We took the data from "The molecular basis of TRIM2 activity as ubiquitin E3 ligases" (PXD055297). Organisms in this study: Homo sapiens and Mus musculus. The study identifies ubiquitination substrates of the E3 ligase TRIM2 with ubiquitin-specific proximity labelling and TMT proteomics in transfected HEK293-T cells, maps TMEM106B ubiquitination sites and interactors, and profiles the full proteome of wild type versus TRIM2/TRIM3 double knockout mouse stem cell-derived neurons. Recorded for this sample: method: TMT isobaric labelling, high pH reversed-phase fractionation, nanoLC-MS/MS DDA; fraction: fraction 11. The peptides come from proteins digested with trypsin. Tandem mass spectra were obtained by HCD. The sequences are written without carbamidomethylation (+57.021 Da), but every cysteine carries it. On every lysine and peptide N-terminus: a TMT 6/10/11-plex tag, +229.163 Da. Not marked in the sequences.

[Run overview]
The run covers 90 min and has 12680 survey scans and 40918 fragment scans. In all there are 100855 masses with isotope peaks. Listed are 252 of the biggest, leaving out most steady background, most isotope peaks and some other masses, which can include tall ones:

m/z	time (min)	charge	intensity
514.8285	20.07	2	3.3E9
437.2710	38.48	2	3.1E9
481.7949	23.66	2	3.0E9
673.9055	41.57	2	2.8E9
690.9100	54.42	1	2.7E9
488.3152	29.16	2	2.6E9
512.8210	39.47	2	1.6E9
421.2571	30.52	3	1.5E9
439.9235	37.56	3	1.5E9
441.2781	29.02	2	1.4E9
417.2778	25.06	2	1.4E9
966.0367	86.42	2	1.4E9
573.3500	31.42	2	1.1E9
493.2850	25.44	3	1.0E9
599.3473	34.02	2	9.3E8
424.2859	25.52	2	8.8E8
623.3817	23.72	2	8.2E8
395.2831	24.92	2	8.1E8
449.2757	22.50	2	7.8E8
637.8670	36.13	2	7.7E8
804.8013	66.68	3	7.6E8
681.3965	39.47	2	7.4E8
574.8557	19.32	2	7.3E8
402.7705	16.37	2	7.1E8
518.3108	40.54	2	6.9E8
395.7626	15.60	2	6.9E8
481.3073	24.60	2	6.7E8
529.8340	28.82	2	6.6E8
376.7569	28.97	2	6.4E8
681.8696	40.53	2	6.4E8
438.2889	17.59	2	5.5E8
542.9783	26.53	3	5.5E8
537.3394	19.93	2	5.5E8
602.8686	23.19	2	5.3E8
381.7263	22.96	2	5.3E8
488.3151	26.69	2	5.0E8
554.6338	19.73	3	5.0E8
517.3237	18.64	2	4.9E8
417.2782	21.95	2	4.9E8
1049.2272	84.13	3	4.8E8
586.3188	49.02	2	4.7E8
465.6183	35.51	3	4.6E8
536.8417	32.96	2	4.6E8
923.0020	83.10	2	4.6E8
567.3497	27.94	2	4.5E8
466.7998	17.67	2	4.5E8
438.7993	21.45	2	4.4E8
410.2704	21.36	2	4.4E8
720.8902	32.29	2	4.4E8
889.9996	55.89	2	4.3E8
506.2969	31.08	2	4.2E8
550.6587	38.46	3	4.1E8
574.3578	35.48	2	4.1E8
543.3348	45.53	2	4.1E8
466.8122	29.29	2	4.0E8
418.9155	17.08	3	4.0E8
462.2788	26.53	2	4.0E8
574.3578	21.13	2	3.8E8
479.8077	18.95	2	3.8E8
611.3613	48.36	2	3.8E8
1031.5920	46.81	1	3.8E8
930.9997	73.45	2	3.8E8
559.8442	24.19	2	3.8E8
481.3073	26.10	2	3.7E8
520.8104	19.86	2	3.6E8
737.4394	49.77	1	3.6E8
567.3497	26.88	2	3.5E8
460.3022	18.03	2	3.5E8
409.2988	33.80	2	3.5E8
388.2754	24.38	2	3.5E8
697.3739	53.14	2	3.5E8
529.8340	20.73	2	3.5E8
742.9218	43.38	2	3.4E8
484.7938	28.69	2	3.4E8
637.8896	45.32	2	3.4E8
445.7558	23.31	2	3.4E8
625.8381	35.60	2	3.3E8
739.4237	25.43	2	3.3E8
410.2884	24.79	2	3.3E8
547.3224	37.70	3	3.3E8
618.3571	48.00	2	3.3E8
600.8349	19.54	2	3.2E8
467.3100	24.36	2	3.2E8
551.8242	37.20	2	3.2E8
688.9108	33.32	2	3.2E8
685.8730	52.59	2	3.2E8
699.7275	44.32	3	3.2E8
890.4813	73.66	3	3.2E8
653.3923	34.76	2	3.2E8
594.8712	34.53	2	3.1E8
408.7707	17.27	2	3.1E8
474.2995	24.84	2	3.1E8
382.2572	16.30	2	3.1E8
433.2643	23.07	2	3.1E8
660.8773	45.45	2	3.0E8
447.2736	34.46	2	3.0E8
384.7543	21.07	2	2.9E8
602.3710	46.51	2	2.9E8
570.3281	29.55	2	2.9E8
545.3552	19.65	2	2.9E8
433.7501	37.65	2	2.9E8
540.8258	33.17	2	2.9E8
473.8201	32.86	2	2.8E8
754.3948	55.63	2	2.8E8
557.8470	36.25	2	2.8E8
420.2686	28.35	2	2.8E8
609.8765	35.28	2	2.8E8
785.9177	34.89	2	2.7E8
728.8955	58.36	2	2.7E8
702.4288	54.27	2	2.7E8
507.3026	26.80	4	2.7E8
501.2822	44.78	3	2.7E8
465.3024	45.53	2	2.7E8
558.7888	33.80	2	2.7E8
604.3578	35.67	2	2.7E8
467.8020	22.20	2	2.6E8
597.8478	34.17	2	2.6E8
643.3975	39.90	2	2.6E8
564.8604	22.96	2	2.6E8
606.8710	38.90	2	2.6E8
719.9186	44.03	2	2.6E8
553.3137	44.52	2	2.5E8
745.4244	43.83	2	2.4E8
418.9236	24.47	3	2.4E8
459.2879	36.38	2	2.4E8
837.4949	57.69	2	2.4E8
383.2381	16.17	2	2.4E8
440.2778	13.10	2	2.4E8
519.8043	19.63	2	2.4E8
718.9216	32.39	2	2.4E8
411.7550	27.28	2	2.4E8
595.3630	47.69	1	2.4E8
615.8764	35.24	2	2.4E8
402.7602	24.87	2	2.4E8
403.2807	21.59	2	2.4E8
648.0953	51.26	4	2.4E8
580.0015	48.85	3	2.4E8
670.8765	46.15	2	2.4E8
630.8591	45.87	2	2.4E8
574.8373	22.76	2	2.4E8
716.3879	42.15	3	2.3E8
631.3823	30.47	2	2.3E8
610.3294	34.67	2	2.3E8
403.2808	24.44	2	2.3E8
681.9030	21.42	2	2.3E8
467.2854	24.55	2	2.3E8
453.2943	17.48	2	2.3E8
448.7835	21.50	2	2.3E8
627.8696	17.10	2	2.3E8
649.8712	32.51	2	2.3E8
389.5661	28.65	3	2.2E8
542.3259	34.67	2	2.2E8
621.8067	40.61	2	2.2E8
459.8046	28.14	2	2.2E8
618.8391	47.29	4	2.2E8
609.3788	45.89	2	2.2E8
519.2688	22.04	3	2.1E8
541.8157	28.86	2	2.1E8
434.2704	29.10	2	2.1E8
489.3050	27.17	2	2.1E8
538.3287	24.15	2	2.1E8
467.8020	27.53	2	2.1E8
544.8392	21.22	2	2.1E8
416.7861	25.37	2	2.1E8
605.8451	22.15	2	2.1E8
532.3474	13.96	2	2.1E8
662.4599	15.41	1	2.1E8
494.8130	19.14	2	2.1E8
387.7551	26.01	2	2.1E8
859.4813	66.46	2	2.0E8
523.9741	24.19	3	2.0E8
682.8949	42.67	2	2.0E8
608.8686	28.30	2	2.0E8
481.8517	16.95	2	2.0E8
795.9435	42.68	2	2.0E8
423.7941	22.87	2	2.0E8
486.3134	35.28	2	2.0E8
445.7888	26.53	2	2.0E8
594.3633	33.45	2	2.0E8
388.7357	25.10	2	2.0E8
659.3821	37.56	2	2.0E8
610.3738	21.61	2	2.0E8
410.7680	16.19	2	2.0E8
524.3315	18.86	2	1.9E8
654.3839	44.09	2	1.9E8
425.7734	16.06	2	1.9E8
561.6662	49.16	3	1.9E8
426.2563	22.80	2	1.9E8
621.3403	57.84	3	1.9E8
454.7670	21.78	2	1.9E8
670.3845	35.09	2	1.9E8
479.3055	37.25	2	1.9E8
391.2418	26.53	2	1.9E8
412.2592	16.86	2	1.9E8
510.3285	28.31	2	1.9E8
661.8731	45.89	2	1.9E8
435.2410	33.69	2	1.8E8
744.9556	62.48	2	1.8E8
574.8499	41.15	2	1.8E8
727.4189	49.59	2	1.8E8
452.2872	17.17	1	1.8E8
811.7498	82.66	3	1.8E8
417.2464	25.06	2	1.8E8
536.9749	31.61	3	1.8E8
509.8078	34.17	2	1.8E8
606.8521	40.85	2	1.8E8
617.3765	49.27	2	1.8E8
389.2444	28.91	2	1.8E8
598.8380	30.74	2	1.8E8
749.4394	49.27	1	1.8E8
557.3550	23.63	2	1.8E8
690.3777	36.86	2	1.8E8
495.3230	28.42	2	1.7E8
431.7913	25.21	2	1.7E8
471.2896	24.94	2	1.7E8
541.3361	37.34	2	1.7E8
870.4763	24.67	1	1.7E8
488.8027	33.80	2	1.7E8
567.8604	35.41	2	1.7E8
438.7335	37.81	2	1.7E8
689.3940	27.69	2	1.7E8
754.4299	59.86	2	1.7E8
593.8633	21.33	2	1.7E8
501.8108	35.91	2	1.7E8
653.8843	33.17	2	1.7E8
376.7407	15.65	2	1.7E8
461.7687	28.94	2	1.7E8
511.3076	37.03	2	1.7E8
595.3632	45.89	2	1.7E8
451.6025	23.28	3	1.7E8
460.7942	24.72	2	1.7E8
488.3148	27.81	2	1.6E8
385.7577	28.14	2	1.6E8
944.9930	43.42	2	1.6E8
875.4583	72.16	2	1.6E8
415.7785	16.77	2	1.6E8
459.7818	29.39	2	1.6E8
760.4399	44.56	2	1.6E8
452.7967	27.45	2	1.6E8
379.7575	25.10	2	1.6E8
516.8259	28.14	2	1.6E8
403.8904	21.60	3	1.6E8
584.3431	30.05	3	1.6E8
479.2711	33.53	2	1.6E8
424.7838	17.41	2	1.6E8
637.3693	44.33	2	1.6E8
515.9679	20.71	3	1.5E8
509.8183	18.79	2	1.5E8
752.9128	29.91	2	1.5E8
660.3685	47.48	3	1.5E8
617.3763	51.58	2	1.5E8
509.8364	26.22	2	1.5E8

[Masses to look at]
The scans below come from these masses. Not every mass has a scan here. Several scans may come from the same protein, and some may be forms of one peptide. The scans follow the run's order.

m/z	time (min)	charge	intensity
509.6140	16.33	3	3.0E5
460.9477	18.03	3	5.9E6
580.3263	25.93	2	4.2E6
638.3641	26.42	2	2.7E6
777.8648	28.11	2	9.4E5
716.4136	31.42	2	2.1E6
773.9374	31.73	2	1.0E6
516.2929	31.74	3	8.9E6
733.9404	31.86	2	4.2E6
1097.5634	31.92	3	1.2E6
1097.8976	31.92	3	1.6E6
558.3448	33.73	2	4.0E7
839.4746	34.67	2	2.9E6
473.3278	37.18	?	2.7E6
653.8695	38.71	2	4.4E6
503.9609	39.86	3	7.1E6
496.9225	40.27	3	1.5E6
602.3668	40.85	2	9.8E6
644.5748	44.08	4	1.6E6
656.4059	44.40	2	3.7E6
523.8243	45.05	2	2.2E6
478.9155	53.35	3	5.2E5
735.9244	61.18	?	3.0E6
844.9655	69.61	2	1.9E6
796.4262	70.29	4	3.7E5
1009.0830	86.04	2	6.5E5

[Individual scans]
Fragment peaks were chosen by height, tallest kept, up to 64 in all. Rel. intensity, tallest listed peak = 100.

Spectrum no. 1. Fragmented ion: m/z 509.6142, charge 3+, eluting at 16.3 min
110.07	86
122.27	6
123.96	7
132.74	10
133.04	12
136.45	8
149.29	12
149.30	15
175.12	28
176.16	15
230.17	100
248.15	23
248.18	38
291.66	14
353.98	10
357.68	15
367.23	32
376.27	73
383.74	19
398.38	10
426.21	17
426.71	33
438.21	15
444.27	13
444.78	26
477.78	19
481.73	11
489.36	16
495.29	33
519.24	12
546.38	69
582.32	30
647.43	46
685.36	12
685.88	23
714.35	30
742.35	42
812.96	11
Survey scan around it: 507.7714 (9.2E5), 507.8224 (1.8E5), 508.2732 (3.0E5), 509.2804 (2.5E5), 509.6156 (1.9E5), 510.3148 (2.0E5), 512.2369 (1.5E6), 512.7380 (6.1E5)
Fragment annotation: 376.27 = y1, 489.36 = y2, 546.38 = y3, 647.43 = y4, 367.23 = b1, 495.29 = b2, 248.15 = b2^2, 582.32 = b3, 291.66 = b3^2, 742.35 = b4, 519.24 = b7^2, 383.74 = y5-H2O^2, 481.73 = b6-H2O^2, 714.35 = a4, 110.07 = immonium H, 133.04 = immonium C(cam), 230.17 = cleaved tag
Interpretation: HQSCHTGIK isolated at M+1 - confident
From: Vascular endothelial zinc finger 1 (Vezf1, Q9Z162)

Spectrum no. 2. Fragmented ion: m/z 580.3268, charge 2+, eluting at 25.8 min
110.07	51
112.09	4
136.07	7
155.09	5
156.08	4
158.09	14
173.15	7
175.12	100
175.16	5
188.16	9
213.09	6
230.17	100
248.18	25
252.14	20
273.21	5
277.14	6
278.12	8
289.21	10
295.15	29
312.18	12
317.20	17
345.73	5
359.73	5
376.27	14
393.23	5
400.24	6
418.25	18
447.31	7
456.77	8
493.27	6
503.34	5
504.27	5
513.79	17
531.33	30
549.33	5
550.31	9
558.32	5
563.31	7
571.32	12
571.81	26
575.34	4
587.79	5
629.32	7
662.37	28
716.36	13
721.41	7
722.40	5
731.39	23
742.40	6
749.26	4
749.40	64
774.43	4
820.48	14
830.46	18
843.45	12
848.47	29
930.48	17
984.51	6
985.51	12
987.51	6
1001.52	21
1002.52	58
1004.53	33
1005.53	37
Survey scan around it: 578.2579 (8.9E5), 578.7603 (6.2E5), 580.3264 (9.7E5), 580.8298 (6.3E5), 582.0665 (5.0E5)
Fragment annotation: no ion series assigned
Interpretation: unidentified

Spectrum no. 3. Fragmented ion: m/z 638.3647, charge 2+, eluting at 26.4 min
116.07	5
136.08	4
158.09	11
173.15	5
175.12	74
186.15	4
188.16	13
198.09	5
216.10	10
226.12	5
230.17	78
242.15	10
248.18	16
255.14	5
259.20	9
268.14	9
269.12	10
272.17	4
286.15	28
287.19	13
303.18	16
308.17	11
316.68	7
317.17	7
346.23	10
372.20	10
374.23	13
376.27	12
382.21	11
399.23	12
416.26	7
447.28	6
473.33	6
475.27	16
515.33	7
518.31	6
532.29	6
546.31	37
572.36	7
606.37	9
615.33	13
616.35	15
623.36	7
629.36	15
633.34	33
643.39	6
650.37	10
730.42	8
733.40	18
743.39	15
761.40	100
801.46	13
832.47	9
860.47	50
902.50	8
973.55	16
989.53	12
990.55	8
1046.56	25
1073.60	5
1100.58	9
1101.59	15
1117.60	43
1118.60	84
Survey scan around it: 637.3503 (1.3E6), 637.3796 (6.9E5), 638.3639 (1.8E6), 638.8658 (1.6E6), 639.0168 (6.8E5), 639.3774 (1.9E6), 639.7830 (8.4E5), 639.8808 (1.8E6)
Fragment annotation: 175.12 = y1, 303.18 = y2, 416.26 = y3, 515.33 = y4, 643.39 = y5, 730.42 = y6, 801.46 = y7, 902.50 = y8, 989.53 = y9, 287.19 = b1, 374.23 = b2, 475.27 = b3, 546.31 = b4, 633.34 = b5, 761.40 = b6, 860.47 = b7, 973.55 = b8, 158.09 = y1-NH3, 286.15 = y2-NH3, 399.23 = y3-NH3, 615.33 = b5-H2O, 743.39 = b6-H2O, 259.20 = a1, 346.23 = a2, 447.28 = a3, 518.31 = a4, 733.40 = a6, 832.47 = a7, 629.36 = p-H2O^2, 198.09 = SQ-H2O internal, 216.10 = SQ internal, 242.15 = LQ internal, 230.17 = cleaved tag
Interpretation: GSTASQVLQR - confident
From: Solute carrier family 25 member 3 (Slc25a3, Q8VEM8)

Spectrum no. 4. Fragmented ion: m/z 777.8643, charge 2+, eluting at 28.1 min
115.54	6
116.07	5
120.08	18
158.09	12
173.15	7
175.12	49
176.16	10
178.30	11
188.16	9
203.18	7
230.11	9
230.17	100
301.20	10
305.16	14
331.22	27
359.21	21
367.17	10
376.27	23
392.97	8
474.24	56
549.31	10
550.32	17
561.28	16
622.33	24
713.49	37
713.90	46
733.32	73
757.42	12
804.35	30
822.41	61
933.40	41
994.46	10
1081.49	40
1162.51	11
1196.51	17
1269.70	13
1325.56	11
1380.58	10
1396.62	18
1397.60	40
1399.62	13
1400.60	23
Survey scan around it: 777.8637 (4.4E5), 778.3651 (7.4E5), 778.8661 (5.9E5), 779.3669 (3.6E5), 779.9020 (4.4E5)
Fragment annotation: 175.12 = y1, 622.33 = y5, 822.41 = y7, 994.46 = y9, 1081.49 = y10, 1196.51 = y11, 359.21 = b1, 474.24 = b2, 561.28 = b3, 733.32 = b5, 804.35 = b6, 933.40 = b7, 1162.51 = b9, 158.09 = y1-NH3, 305.16 = y2-NH3, 331.22 = a1, 230.11 = TQ internal, 120.08 = immonium F, 230.17 = cleaved tag
Interpretation: EDSGDAETQAFR - confident
From: Bromodomain-containing protein 7 (Brd7, O88665)

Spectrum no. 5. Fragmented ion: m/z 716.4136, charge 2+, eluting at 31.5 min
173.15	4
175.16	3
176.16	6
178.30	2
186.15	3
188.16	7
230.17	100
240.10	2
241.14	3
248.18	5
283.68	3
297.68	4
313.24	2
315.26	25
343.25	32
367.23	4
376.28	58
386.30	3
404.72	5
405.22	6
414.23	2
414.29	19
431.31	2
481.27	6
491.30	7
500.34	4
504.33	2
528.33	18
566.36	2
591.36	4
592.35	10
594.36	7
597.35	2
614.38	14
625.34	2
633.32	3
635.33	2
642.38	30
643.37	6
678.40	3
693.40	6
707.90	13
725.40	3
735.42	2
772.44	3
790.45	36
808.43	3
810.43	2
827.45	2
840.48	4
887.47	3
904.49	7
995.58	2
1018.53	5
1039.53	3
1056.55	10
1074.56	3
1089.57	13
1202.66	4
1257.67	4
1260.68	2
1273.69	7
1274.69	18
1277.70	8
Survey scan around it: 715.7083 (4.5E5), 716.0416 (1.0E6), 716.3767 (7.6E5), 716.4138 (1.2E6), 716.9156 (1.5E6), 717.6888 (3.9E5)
Fragment annotation: 376.28 = y1, 491.30 = y2, 592.35 = y3, 693.40 = y4, 790.45 = y5, 904.49 = y6, 1018.53 = y7, 1089.57 = y8, 343.25 = b1, 414.29 = b2, 528.33 = b3, 642.38 = b4, 840.48 = b6, 1056.55 = b8, 772.44 = y5-H2O, 887.47 = y6-NH3, 625.34 = b4-NH3, 1039.53 = b8-NH3, 315.26 = a1, 386.30 = a2, 500.34 = a3, 614.38 = a4, 707.90 = p-NH3^2, 230.17 = cleaved tag
Interpretation: IANNPTTDK - confident
From: Guanine nucleotide exchange factor VAV3 (Vav3, Q9R0C8)
Probable second peptide in the scan: HNLMTVEQNNGSSQK, charge 3, m/z 715.71; its peaks: 481.27 = b2, 504.33 = y2, 591.36 = y3, 594.36 = b3, 678.40 = y4, 725.40 = b4, 735.42 = y5

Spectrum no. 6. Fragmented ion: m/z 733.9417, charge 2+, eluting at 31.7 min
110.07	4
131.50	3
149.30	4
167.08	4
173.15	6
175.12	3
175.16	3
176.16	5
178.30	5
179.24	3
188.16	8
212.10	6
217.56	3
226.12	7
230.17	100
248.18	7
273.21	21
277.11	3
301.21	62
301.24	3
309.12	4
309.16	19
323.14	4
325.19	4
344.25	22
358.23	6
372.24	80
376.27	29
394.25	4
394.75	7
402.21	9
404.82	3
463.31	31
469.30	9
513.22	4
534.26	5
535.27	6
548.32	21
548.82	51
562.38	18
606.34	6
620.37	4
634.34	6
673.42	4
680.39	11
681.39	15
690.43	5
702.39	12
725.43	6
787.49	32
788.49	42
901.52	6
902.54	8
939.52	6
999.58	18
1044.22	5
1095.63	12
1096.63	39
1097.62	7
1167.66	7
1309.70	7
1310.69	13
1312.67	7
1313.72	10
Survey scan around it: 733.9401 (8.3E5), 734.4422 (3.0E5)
Fragment annotation: 376.27 = y1, 463.31 = y2, 562.38 = y3, 690.43 = y4, 787.49 = y5, 394.25 = y5^2, 901.52 = y6, 1095.63 = y8, 548.32 = y8^2, 301.21 = b1, 372.24 = b2, 469.30 = b3, 680.39 = b5, 273.21 = a1, 344.25 = a2, 725.43 = p-NH3^2, 212.10 = PN internal, 226.12 = PQ internal, 309.16 = PPN internal, 325.19 = PQV internal, 534.26 = PPNPQ internal, 230.17 = cleaved tag
Interpretation: AAPPNPQVSK - confident
From: Structural maintenance of chromosomes protein 5 (Smc5, Q8CG46)

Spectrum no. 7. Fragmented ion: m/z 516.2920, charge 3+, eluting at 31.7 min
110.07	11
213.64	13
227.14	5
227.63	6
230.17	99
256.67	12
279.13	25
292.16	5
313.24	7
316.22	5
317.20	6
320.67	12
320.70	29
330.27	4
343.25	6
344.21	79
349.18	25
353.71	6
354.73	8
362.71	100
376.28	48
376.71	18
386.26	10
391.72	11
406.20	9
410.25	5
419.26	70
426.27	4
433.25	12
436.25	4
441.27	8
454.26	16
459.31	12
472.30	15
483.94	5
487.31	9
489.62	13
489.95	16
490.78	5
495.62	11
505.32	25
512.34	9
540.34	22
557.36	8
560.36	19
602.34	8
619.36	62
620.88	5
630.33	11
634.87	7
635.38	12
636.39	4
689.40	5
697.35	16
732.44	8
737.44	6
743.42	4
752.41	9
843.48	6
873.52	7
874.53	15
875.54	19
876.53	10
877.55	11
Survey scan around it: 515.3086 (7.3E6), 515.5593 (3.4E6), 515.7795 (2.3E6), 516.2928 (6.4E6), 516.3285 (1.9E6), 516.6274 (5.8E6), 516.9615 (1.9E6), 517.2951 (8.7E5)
Fragment annotation: 279.13 = y2, 636.39 = y3, 737.44 = y4, 317.20 = b1, 454.26 = b2, 227.63 = b2^2, 292.16 = b3^2, 320.67 = b4^2, 697.35 = b5, 349.18 = b5^2, 634.87 = b8^2, 619.36 = y3-NH3, 436.25 = b2-H2O, 426.27 = a2, 110.07 = immonium H, 230.17 = cleaved tag
Interpretation: SHEGGITKPY - confident
From: Vascular endothelial zinc finger 1 (Vezf1, Q9Z162)

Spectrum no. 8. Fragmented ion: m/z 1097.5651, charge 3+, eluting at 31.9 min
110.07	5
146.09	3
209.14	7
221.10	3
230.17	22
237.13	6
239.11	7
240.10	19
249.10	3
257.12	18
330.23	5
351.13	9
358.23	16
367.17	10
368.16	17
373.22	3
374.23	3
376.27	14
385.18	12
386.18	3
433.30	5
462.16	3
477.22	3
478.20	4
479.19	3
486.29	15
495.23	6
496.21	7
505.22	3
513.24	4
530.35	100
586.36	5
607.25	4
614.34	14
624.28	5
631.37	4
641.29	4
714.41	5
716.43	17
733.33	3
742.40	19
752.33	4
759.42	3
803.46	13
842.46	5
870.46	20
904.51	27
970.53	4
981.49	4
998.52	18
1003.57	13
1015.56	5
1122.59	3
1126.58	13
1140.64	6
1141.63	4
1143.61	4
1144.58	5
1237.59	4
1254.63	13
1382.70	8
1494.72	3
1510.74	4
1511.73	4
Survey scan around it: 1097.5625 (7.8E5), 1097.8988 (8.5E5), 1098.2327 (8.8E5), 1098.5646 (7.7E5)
Fragment annotation: 376.27 = y1, 433.30 = y2, 530.35 = y3, 716.43 = y4, 803.46 = y5, 904.51 = y6, 1003.57 = y7, 358.23 = b1, 486.29 = b2, 614.34 = b3, 742.40 = b4, 870.46 = b5, 998.52 = b6, 1126.58 = b7, 1254.63 = b8, 1382.70 = b9, 1510.74 = b10, 981.49 = b6-NH3, 330.23 = a1, 714.41 = a4, 842.46 = a5, 970.53 = a6, 209.14 = HV-CO internal, 237.13 = HV internal, 257.12 = QQ internal, 385.18 = QQQ internal, 110.07 = immonium H, 230.17 = cleaved tag
Interpretation: QQQQQQQQQQQQQQQHVTSWPGK - confident
From: Vascular endothelial zinc finger 1 (Vezf1, Q9Z162)

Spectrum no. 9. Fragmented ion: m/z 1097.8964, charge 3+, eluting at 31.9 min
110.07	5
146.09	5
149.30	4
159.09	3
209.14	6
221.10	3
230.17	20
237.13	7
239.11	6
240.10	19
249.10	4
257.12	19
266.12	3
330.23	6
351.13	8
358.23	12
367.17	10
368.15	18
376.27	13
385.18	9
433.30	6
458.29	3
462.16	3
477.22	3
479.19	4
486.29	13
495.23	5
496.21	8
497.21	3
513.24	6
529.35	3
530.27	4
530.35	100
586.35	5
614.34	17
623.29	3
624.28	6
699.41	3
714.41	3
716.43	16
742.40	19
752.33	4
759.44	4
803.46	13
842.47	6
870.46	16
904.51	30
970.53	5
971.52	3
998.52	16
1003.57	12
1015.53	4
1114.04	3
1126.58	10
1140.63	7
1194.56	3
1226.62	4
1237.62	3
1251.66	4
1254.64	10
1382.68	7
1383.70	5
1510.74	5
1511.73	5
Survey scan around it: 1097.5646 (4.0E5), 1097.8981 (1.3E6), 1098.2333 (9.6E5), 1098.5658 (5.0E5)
Fragment annotation: 376.27 = y1, 433.30 = y2, 530.35 = y3, 716.43 = y4, 803.46 = y5, 904.51 = y6, 1003.57 = y7, 1140.63 = y8, 358.23 = b1, 486.29 = b2, 614.34 = b3, 742.40 = b4, 870.46 = b5, 998.52 = b6, 1126.58 = b7, 1254.64 = b8, 1382.68 = b9, 1510.74 = b10, 1251.66 = y9-NH3, 330.23 = a1, 458.29 = a2, 586.35 = a3, 714.41 = a4, 842.47 = a5, 970.53 = a6, 209.14 = HV-CO internal, 237.13 = HV internal, 257.12 = QQ internal, 266.12 = QH internal, 385.18 = QQQ internal, 513.24 = QQQQ internal, 110.07 = immonium H, 159.09 = immonium W, 230.17 = cleaved tag
Interpretation: QQQQQQQQQQQQQQQHVTSWPGK isolated at M+1 - leaning
From: Vascular endothelial zinc finger 1 (Vezf1, Q9Z162), if the peptide is right

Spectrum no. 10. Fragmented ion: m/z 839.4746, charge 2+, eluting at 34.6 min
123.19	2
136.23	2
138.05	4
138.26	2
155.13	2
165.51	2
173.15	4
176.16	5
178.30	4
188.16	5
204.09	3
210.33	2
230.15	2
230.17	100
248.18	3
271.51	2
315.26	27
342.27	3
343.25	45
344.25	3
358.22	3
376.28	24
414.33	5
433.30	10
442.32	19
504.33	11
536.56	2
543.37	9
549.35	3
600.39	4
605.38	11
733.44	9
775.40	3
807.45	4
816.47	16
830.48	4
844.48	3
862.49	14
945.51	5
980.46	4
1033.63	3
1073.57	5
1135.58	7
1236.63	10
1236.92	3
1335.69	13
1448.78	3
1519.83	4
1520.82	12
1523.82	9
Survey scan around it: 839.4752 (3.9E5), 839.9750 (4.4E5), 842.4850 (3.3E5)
Fragment annotation: 376.28 = y1, 504.33 = y2, 605.38 = y3, 733.44 = y4, 862.49 = y5, 1135.58 = y8, 1236.63 = y9, 1335.69 = y10, 343.25 = b1, 442.32 = b2, 543.37 = b3, 600.39 = b4, 816.47 = b6, 945.51 = b7, 1073.57 = b8, 844.48 = y5-H2O, 315.26 = a1, 414.33 = a2, 830.48 = p-H2O^2, 230.17 = cleaved tag
Interpretation: IVTGTDEQTQK - confident
From: Importin subunit alpha-1 (Kpna2, P52293)

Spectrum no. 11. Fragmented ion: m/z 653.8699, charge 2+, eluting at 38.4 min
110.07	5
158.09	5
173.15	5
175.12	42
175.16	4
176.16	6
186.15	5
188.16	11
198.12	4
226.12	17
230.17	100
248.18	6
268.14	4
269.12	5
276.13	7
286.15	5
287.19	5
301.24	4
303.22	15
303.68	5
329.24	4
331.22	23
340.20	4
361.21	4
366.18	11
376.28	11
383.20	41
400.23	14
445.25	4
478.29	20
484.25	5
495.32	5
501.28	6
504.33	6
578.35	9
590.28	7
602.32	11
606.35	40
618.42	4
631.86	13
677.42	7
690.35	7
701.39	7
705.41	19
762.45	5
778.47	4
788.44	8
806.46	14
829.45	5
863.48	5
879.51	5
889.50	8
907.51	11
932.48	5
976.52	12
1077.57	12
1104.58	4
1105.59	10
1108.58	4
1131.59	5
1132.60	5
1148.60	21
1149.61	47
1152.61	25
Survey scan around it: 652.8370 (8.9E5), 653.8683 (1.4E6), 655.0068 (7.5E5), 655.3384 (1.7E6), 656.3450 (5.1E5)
Fragment annotation: 175.12 = y1, 400.23 = y3, 501.28 = y4, 602.32 = y5, 701.39 = y6, 829.45 = y7, 976.52 = y8, 331.22 = b1, 478.29 = b2, 606.35 = b3, 705.41 = b4, 806.46 = b5, 907.51 = b6, 158.09 = y1-NH3, 286.15 = y2-NH3, 383.20 = y3-NH3, 484.25 = y4-NH3, 788.44 = b5-H2O, 889.50 = b6-H2O, 303.22 = a1, 578.35 = a3, 677.42 = a4, 778.47 = a5, 879.51 = a6, 198.12 = PQ-CO internal, 226.12 = PQ internal, 276.13 = FQ internal, 230.17 = cleaved tag
Interpretation: TFQVTTPQR - confident
From: Delta(14)-sterol reductase LBR (Lbr, Q3U9G9)

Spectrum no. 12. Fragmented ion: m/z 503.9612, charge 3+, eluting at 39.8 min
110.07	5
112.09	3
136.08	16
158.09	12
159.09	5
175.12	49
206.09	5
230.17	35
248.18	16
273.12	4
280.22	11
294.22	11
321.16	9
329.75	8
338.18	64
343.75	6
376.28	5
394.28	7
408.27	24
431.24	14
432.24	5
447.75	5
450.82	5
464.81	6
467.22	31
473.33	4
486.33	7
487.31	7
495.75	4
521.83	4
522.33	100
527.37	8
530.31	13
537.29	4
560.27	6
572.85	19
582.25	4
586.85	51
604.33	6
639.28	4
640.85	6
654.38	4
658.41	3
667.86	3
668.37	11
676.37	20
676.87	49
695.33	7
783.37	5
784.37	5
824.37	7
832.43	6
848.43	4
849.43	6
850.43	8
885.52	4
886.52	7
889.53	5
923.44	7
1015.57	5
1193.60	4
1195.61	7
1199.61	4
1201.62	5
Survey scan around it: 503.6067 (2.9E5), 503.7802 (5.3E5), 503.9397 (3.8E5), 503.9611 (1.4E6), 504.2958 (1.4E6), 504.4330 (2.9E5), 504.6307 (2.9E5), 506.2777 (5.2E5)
Fragment annotation: 175.12 = y1, 338.18 = y2, 467.22 = y3, 582.25 = y4, 695.33 = y5, 824.37 = y6, 923.44 = y7, 294.22 = b1^2, 343.75 = b2^2, 408.27 = b3^2, 464.81 = b4^2, 522.33 = b5^2, 586.85 = b6^2, 158.09 = y1-NH3, 321.16 = y2-NH3, 112.09 = immonium R-NH3, 136.08 = immonium Y, 230.17 = cleaved tag
Interpretation: KVELDEYR - confident
From: Structural maintenance of chromosomes protein 5 (Smc5, Q8CG46)

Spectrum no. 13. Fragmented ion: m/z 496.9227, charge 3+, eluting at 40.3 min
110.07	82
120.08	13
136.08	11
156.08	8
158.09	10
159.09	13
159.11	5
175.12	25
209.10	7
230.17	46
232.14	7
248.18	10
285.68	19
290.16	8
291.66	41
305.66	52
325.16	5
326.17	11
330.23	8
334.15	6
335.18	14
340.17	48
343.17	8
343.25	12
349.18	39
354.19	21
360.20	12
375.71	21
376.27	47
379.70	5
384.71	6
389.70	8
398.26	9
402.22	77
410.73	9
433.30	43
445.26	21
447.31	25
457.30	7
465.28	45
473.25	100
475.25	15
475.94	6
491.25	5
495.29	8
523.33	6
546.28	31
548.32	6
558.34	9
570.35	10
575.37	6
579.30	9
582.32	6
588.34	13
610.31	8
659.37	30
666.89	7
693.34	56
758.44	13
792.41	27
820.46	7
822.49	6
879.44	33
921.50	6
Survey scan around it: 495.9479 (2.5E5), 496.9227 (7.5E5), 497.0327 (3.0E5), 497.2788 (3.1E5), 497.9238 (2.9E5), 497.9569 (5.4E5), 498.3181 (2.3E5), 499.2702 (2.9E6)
Fragment annotation: 175.12 = y1, 232.14 = y2, 360.20 = y3, 546.28 = y4, 693.34 = y5, 792.41 = y6, 879.44 = y7, 402.22 = b2, 473.25 = b3, 610.31 = b4, 305.66 = b4^2, 349.18 = b5^2, 158.09 = y1-NH3, 343.17 = y3-NH3, 340.17 = b5-H2O^2, 389.70 = b6-H2O^2, 445.26 = a3, 582.32 = a4, 491.25 = p-NH3^3, 209.10 = AH internal, 334.15 = FW internal, 110.07 = immonium H, 120.08 = immonium F, 159.09 = immonium W, 230.17 = cleaved tag
Interpretation: GDAHSVFWQGR - confident
From: Guanine nucleotide exchange factor VAV3 (Vav3, Q9R0C8)

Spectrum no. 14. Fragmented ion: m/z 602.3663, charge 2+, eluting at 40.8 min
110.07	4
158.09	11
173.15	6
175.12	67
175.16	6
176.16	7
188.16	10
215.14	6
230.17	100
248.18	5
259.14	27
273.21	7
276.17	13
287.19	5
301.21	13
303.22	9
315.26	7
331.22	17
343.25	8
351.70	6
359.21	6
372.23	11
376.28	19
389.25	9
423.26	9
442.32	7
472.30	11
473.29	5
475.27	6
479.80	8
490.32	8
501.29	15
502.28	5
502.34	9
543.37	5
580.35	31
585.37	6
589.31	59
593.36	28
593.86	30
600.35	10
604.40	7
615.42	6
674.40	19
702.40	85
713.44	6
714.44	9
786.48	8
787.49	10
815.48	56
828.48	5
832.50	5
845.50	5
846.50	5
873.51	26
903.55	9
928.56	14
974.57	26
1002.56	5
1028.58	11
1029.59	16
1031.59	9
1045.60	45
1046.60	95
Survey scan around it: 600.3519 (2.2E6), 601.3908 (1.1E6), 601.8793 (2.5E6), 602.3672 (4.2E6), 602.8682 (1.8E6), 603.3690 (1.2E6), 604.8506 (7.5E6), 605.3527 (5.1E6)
Fragment annotation: 175.12 = y1, 276.17 = y2, 389.25 = y3, 502.34 = y4, 615.42 = y5, 786.48 = y7, 873.51 = y8, 331.22 = b1, 475.27 = b3, 589.31 = b4, 702.40 = b5, 815.48 = b6, 928.56 = b7, 158.09 = y1-NH3, 259.14 = y2-NH3, 303.22 = a1, 674.40 = a5, 787.49 = a6, 593.36 = p-H2O^2, 593.86 = p-NH3^2, 215.14 = IT internal, 230.17 = cleaved tag
Interpretation: TSGNLIITR - confident
From: Structural maintenance of chromosomes protein 5 (Smc5, Q8CG46)

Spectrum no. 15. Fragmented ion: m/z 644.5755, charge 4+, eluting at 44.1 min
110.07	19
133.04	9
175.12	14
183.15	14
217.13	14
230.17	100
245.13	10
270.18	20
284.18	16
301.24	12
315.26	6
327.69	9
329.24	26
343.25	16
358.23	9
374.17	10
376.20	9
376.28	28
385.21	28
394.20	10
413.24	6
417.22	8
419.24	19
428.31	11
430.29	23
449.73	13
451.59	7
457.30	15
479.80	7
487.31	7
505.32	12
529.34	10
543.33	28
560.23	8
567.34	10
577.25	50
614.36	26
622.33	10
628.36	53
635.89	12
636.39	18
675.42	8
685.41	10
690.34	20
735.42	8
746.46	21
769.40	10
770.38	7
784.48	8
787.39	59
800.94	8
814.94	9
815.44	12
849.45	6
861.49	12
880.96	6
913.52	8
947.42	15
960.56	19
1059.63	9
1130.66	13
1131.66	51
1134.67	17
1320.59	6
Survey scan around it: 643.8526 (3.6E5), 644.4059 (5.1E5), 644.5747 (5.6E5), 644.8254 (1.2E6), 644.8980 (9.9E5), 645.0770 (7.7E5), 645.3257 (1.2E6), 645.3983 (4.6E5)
Fragment annotation: 175.12 = y1, 417.22 = y3, 577.25 = y4, 690.34 = y5, 787.39 = y6, 394.20 = y6^2, 947.42 = y7, 1320.59 = y10, 343.25 = b1, 430.29 = b2, 567.34 = b3, 284.18 = b3^2, 327.69 = b4^2, 769.40 = b5, 385.21 = b5^2, 449.73 = b6^2, 628.36 = b7^2, 419.24 = b7^3, 451.59 = b8^3, 814.94 = b10^2, 560.23 = y4-NH3, 376.20 = b5-H2O^2, 315.26 = a1, 217.13 = PF-CO internal, 245.13 = PF internal, 374.17 = PFE internal, 487.31 = EK internal, 110.07 = immonium H, 133.04 = immonium C(cam), 230.17 = cleaved tag, 815.44 = b10^2 13C
Interpretation: LSHSDEKPFECPICNQR - confident
From: Vascular endothelial zinc finger 1 (Vezf1, Q9Z162)

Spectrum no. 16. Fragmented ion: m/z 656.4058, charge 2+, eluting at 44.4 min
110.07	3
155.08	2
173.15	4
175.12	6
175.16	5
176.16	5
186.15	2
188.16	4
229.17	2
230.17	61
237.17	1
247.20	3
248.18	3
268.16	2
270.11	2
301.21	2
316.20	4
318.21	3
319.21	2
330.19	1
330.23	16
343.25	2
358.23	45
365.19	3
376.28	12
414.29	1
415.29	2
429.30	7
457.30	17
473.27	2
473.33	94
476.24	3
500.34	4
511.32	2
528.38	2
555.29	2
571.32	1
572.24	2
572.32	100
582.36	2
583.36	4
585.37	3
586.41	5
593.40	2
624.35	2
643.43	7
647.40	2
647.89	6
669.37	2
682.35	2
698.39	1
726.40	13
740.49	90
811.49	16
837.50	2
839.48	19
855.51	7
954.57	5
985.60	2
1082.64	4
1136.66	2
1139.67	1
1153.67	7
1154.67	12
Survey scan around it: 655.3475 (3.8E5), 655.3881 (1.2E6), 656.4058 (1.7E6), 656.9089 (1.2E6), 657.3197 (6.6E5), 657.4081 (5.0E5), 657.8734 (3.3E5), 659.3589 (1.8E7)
Fragment annotation: 376.28 = y1, 473.33 = y2, 586.41 = y3, 643.43 = y4, 740.49 = y5, 855.51 = y6, 954.57 = y7, 358.23 = b1, 457.30 = b2, 572.32 = b3, 669.37 = b4, 726.40 = b5, 839.48 = b6, 837.50 = y6-H2O, 555.29 = b3-NH3, 330.23 = a1, 429.30 = a2, 811.49 = a6, 647.40 = p-H2O^2, 647.89 = p-NH3^2, 155.08 = PG internal, 268.16 = PGL internal, 270.11 = DPG internal, 230.17 = cleaved tag
Interpretation: QVDPGLPK - confident
From: Guanine nucleotide exchange factor VAV3 (Vav3, Q9R0C8)

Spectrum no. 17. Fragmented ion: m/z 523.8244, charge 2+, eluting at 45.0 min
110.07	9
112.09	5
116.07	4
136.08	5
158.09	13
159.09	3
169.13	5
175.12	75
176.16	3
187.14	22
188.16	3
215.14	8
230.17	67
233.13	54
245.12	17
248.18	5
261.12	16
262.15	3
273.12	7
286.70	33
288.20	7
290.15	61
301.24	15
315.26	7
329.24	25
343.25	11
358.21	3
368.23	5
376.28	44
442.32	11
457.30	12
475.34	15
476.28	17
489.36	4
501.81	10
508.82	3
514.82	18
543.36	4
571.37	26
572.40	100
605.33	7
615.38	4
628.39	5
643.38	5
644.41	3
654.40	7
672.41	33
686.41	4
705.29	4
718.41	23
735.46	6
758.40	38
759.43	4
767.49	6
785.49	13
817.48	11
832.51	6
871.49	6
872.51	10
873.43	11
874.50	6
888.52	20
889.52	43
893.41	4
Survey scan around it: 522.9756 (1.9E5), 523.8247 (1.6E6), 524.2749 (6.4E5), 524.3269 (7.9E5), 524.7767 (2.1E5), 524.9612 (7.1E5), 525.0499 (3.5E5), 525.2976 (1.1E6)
Fragment annotation: 175.12 = y1, 262.15 = y2, 476.28 = y4, 605.33 = y5, 718.41 = y6, 329.24 = b1, 442.32 = b2, 571.37 = b3, 672.41 = b4, 785.49 = b5, 158.09 = y1-NH3, 245.12 = y2-NH3, 358.21 = y3-NH3, 654.40 = b4-H2O, 767.49 = b5-H2O, 301.24 = a1, 543.36 = a3, 514.82 = p-H2O^2, 112.09 = immonium R-NH3, 230.17 = cleaved tag
Interpretation: VIETLSR - confident
From: Guanine nucleotide exchange factor VAV3 (Vav3, Q9R0C8)

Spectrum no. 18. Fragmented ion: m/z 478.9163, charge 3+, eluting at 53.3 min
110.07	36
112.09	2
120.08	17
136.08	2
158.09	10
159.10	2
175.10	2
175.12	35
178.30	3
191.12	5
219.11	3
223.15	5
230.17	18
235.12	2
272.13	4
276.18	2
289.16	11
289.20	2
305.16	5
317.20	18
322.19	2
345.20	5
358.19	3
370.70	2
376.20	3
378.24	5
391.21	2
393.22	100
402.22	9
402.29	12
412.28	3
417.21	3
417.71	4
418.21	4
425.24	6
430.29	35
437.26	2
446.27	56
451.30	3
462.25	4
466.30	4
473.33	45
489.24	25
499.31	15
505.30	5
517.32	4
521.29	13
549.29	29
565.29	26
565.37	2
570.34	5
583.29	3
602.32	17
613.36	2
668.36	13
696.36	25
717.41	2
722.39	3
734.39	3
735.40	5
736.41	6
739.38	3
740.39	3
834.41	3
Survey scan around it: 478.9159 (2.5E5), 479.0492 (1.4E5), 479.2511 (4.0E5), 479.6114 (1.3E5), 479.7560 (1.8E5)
Fragment annotation: 175.12 = y1, 289.16 = y2, 418.21 = y3, 489.24 = y4, 602.32 = y5, 739.38 = y6, 345.20 = b1, 402.22 = b2, 549.29 = b3, 696.36 = b4, 417.21 = b5^2, 158.09 = y1-NH3, 272.13 = y2-NH3, 317.20 = a1, 521.29 = a3, 668.36 = a4, 322.19 = HIA internal, 110.07 = immonium H, 112.09 = immonium R-NH3, 120.08 = immonium F, 230.17 = cleaved tag
Interpretation: DGFFHIAENR - confident
From: Guanine nucleotide exchange factor VAV3 (Vav3, Q9R0C8)

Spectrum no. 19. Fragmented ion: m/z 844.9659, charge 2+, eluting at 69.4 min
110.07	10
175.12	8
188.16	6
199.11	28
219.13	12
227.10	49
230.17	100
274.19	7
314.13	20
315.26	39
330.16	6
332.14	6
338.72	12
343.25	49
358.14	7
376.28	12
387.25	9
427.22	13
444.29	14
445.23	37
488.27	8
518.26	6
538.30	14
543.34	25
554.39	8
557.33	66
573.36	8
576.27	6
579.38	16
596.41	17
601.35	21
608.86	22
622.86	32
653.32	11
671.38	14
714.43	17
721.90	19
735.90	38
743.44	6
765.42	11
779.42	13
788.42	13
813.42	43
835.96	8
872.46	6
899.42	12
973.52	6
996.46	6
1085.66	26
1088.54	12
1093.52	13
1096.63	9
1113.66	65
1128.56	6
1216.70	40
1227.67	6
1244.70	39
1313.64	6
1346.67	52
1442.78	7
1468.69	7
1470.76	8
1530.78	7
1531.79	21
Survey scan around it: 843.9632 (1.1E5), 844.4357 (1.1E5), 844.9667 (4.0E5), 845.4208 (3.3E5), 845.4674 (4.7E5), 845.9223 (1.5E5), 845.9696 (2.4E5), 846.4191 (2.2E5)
Fragment annotation: 219.13 = y2, 445.23 = y4, 576.27 = y5, 899.42 = y8, 996.46 = y9, 1093.52 = y10, 1346.67 = y12, 343.25 = b1, 596.41 = b3, 444.29 = b6^2, 1113.66 = b8, 557.33 = b8^2, 1244.70 = b9, 622.86 = b9^2, 671.38 = b10^2, 735.90 = b11^2, 779.42 = b12^2, 330.16 = y3-H2O, 427.22 = y4-H2O, 579.38 = b3-NH3, 1096.63 = b8-NH3, 1227.67 = b9-NH3, 315.26 = a1, 1085.66 = a8, 1216.70 = a9, 835.96 = p-H2O^2, 199.11 = PE-CO internal, 227.10 = PE internal, 314.13 = PES internal, 358.14 = PEM internal, 518.26 = PPPPE internal, 230.17 = cleaved tag
Interpretation: LPRPPPPEMPESL - confident
From: Solute carrier family 25 member 3 (Slc25a3, Q8VEM8)

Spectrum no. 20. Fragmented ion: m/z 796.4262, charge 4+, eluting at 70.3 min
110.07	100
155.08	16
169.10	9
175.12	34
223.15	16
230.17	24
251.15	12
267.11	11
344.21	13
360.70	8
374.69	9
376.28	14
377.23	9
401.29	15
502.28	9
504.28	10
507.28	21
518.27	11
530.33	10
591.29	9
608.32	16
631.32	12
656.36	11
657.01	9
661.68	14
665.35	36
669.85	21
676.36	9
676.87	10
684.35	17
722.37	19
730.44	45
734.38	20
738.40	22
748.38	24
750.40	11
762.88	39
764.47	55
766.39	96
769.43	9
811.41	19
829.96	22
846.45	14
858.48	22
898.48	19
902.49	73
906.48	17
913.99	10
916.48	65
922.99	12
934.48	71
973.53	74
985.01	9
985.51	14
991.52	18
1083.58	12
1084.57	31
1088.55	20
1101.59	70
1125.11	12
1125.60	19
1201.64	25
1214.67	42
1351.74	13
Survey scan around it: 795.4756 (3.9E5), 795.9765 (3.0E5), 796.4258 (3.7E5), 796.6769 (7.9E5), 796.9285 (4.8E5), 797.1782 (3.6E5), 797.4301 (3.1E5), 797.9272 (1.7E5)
Fragment annotation: 175.12 = y1, 401.29 = y3, 530.33 = y4, 730.44 = y6, 902.49 = y8, 973.53 = y9, 1101.59 = y10, 1214.67 = y11, 1351.74 = y12, 676.36 = y12^2, 829.96 = y15^2, 858.48 = y16^2, 922.99 = y17^2, 991.52 = y18^2, 1125.11 = y21^2, 750.40 = y21^3, 344.21 = b1, 507.28 = b2, 608.32 = b3, 665.35 = b4, 766.39 = b5, 934.48 = b7, 1088.55 = b9, 1201.64 = b10, 669.85 = b11^2, 734.38 = b12^2, 762.88 = b13^2, 811.41 = b14^2, 916.48 = b16^2, 985.01 = b17^2, 657.01 = b17^3, 1083.58 = y10-H2O, 1084.57 = y10-NH3, 913.99 = y17-H2O^2, 748.38 = b5-H2O, 738.40 = a5, 906.48 = a7, 155.08 = PG internal, 169.10 = PA internal, 223.15 = LH-CO internal, 251.15 = LH internal, 267.11 = HE internal, 591.29 = PGLHEG internal, 110.07 = immonium H, 230.17 = cleaved tag, 676.87 = y12^2 13C, 985.51 = b17^2 13C
Interpretation: NYTGTPAPGLHEGPPLHIQAGDTVELLR - confident
From: Guanine nucleotide exchange factor VAV3 (Vav3, Q9R0C8)

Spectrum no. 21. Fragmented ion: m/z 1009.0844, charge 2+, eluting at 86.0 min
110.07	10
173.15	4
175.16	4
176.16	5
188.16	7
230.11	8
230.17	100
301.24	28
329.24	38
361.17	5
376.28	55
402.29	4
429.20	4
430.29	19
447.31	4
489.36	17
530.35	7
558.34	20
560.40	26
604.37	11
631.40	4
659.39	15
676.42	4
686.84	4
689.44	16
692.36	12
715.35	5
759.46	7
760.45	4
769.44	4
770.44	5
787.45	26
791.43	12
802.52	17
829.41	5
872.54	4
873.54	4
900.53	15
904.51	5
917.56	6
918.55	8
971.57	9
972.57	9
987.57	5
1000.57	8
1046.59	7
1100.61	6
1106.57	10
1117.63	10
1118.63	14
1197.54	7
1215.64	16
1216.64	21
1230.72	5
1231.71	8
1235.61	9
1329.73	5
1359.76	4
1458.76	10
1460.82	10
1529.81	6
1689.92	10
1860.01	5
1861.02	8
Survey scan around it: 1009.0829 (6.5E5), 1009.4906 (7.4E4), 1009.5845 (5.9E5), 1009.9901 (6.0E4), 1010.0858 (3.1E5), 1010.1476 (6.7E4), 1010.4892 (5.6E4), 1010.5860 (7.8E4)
Fragment annotation: 376.28 = y1, 489.36 = y2, 560.40 = y3, 689.44 = y4, 802.52 = y5, 917.56 = y6, 1046.59 = y7, 1117.63 = y8, 1230.72 = y9, 329.24 = b1, 430.29 = b2, 558.34 = b3, 659.39 = b4, 787.45 = b5, 900.53 = b6, 971.57 = b7, 1100.61 = b8, 1215.64 = b9, 769.44 = b5-H2O, 301.24 = a1, 402.29 = a2, 530.35 = a3, 631.40 = a4, 759.46 = a5, 872.54 = a6, 1000.57 = p-NH3^2, 230.11 = TQ internal, 429.20 = LAED internal, 230.17 = cleaved tag, 873.54 = a6 13C, 972.57 = b7 13C, 1118.63 = y8 13C, 1216.64 = b9 13C
Interpretation: VTQTQLAEDIEALK - confident
From: Transmembrane and coiled-coil domain protein 3 (Tmcc3, Q8R310)

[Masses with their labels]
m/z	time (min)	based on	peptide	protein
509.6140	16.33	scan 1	HQSCHTGIK isolated at M+1	Vezf1
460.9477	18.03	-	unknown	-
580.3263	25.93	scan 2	unknown	-
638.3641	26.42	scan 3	GSTASQVLQR	Slc25a3
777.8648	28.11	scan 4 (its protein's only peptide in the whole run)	EDSGDAETQAFR	Brd7 (rests on one peptide)
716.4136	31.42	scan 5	IANNPTTDK	Vav3
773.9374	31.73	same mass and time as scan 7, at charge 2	SHEGGITKPY	Vezf1
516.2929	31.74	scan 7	SHEGGITKPY	Vezf1
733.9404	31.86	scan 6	AAPPNPQVSK	Smc5
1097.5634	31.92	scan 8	QQQQQQQQQQQQQQQHVTSWPGK	Vezf1
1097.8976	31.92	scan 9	QQQQQQQQQQQQQQQHVTSWPGK isolated at M+1 (uncertain)	Vezf1, if the peptide is right
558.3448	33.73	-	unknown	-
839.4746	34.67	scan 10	IVTGTDEQTQK	Kpna2
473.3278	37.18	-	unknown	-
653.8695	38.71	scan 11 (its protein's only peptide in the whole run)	TFQVTTPQR	Lbr (rests on one peptide)
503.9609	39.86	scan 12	KVELDEYR	Smc5
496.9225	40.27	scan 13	GDAHSVFWQGR	Vav3
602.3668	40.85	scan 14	TSGNLIITR	Smc5
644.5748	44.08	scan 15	LSHSDEKPFECPICNQR	Vezf1
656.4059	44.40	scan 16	QVDPGLPK	Vav3
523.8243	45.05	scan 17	VIETLSR	Vav3
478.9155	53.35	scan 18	DGFFHIAENR	Vav3
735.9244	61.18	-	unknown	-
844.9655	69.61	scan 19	LPRPPPPEMPESL	Slc25a3
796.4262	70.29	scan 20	NYTGTPAPGLHEGPPLHIQAGDTVELLR	Vav3
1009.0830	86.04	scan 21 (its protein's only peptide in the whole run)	VTQTQLAEDIEALK	Tmcc3 (rests on one peptide)

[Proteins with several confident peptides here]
- Scans 1, 7, 8 and 15: 4 peptides of Vascular endothelial zinc finger 1 (Vezf1, Q9Z162). These scans cover residues 92-100, 194-210, 223-232 and 337-359 of its 518 residues. Scan 9 may belong here too.
- Scans 3 and 19: 2 peptides of Solute carrier family 25 member 3 (Slc25a3, Q8VEM8). These scans cover residues 291-300 and 337-349 of its 357 residues.
- Scans 5, 13, 16, 17, 18 and 20: 6 peptides of Guanine nucleotide exchange factor VAV3 (Vav3, Q9R0C8). These scans cover residues 108-114, 452-460, 589-596, 602-640 and 725-734 of its 847 residues.
- Scans 6, 12 and 14: 3 peptides of Structural maintenance of chromosomes protein 5 (Smc5, Q8CG46). These scans cover residues 8-17, 130-138 and 911-918 of its 1101 residues.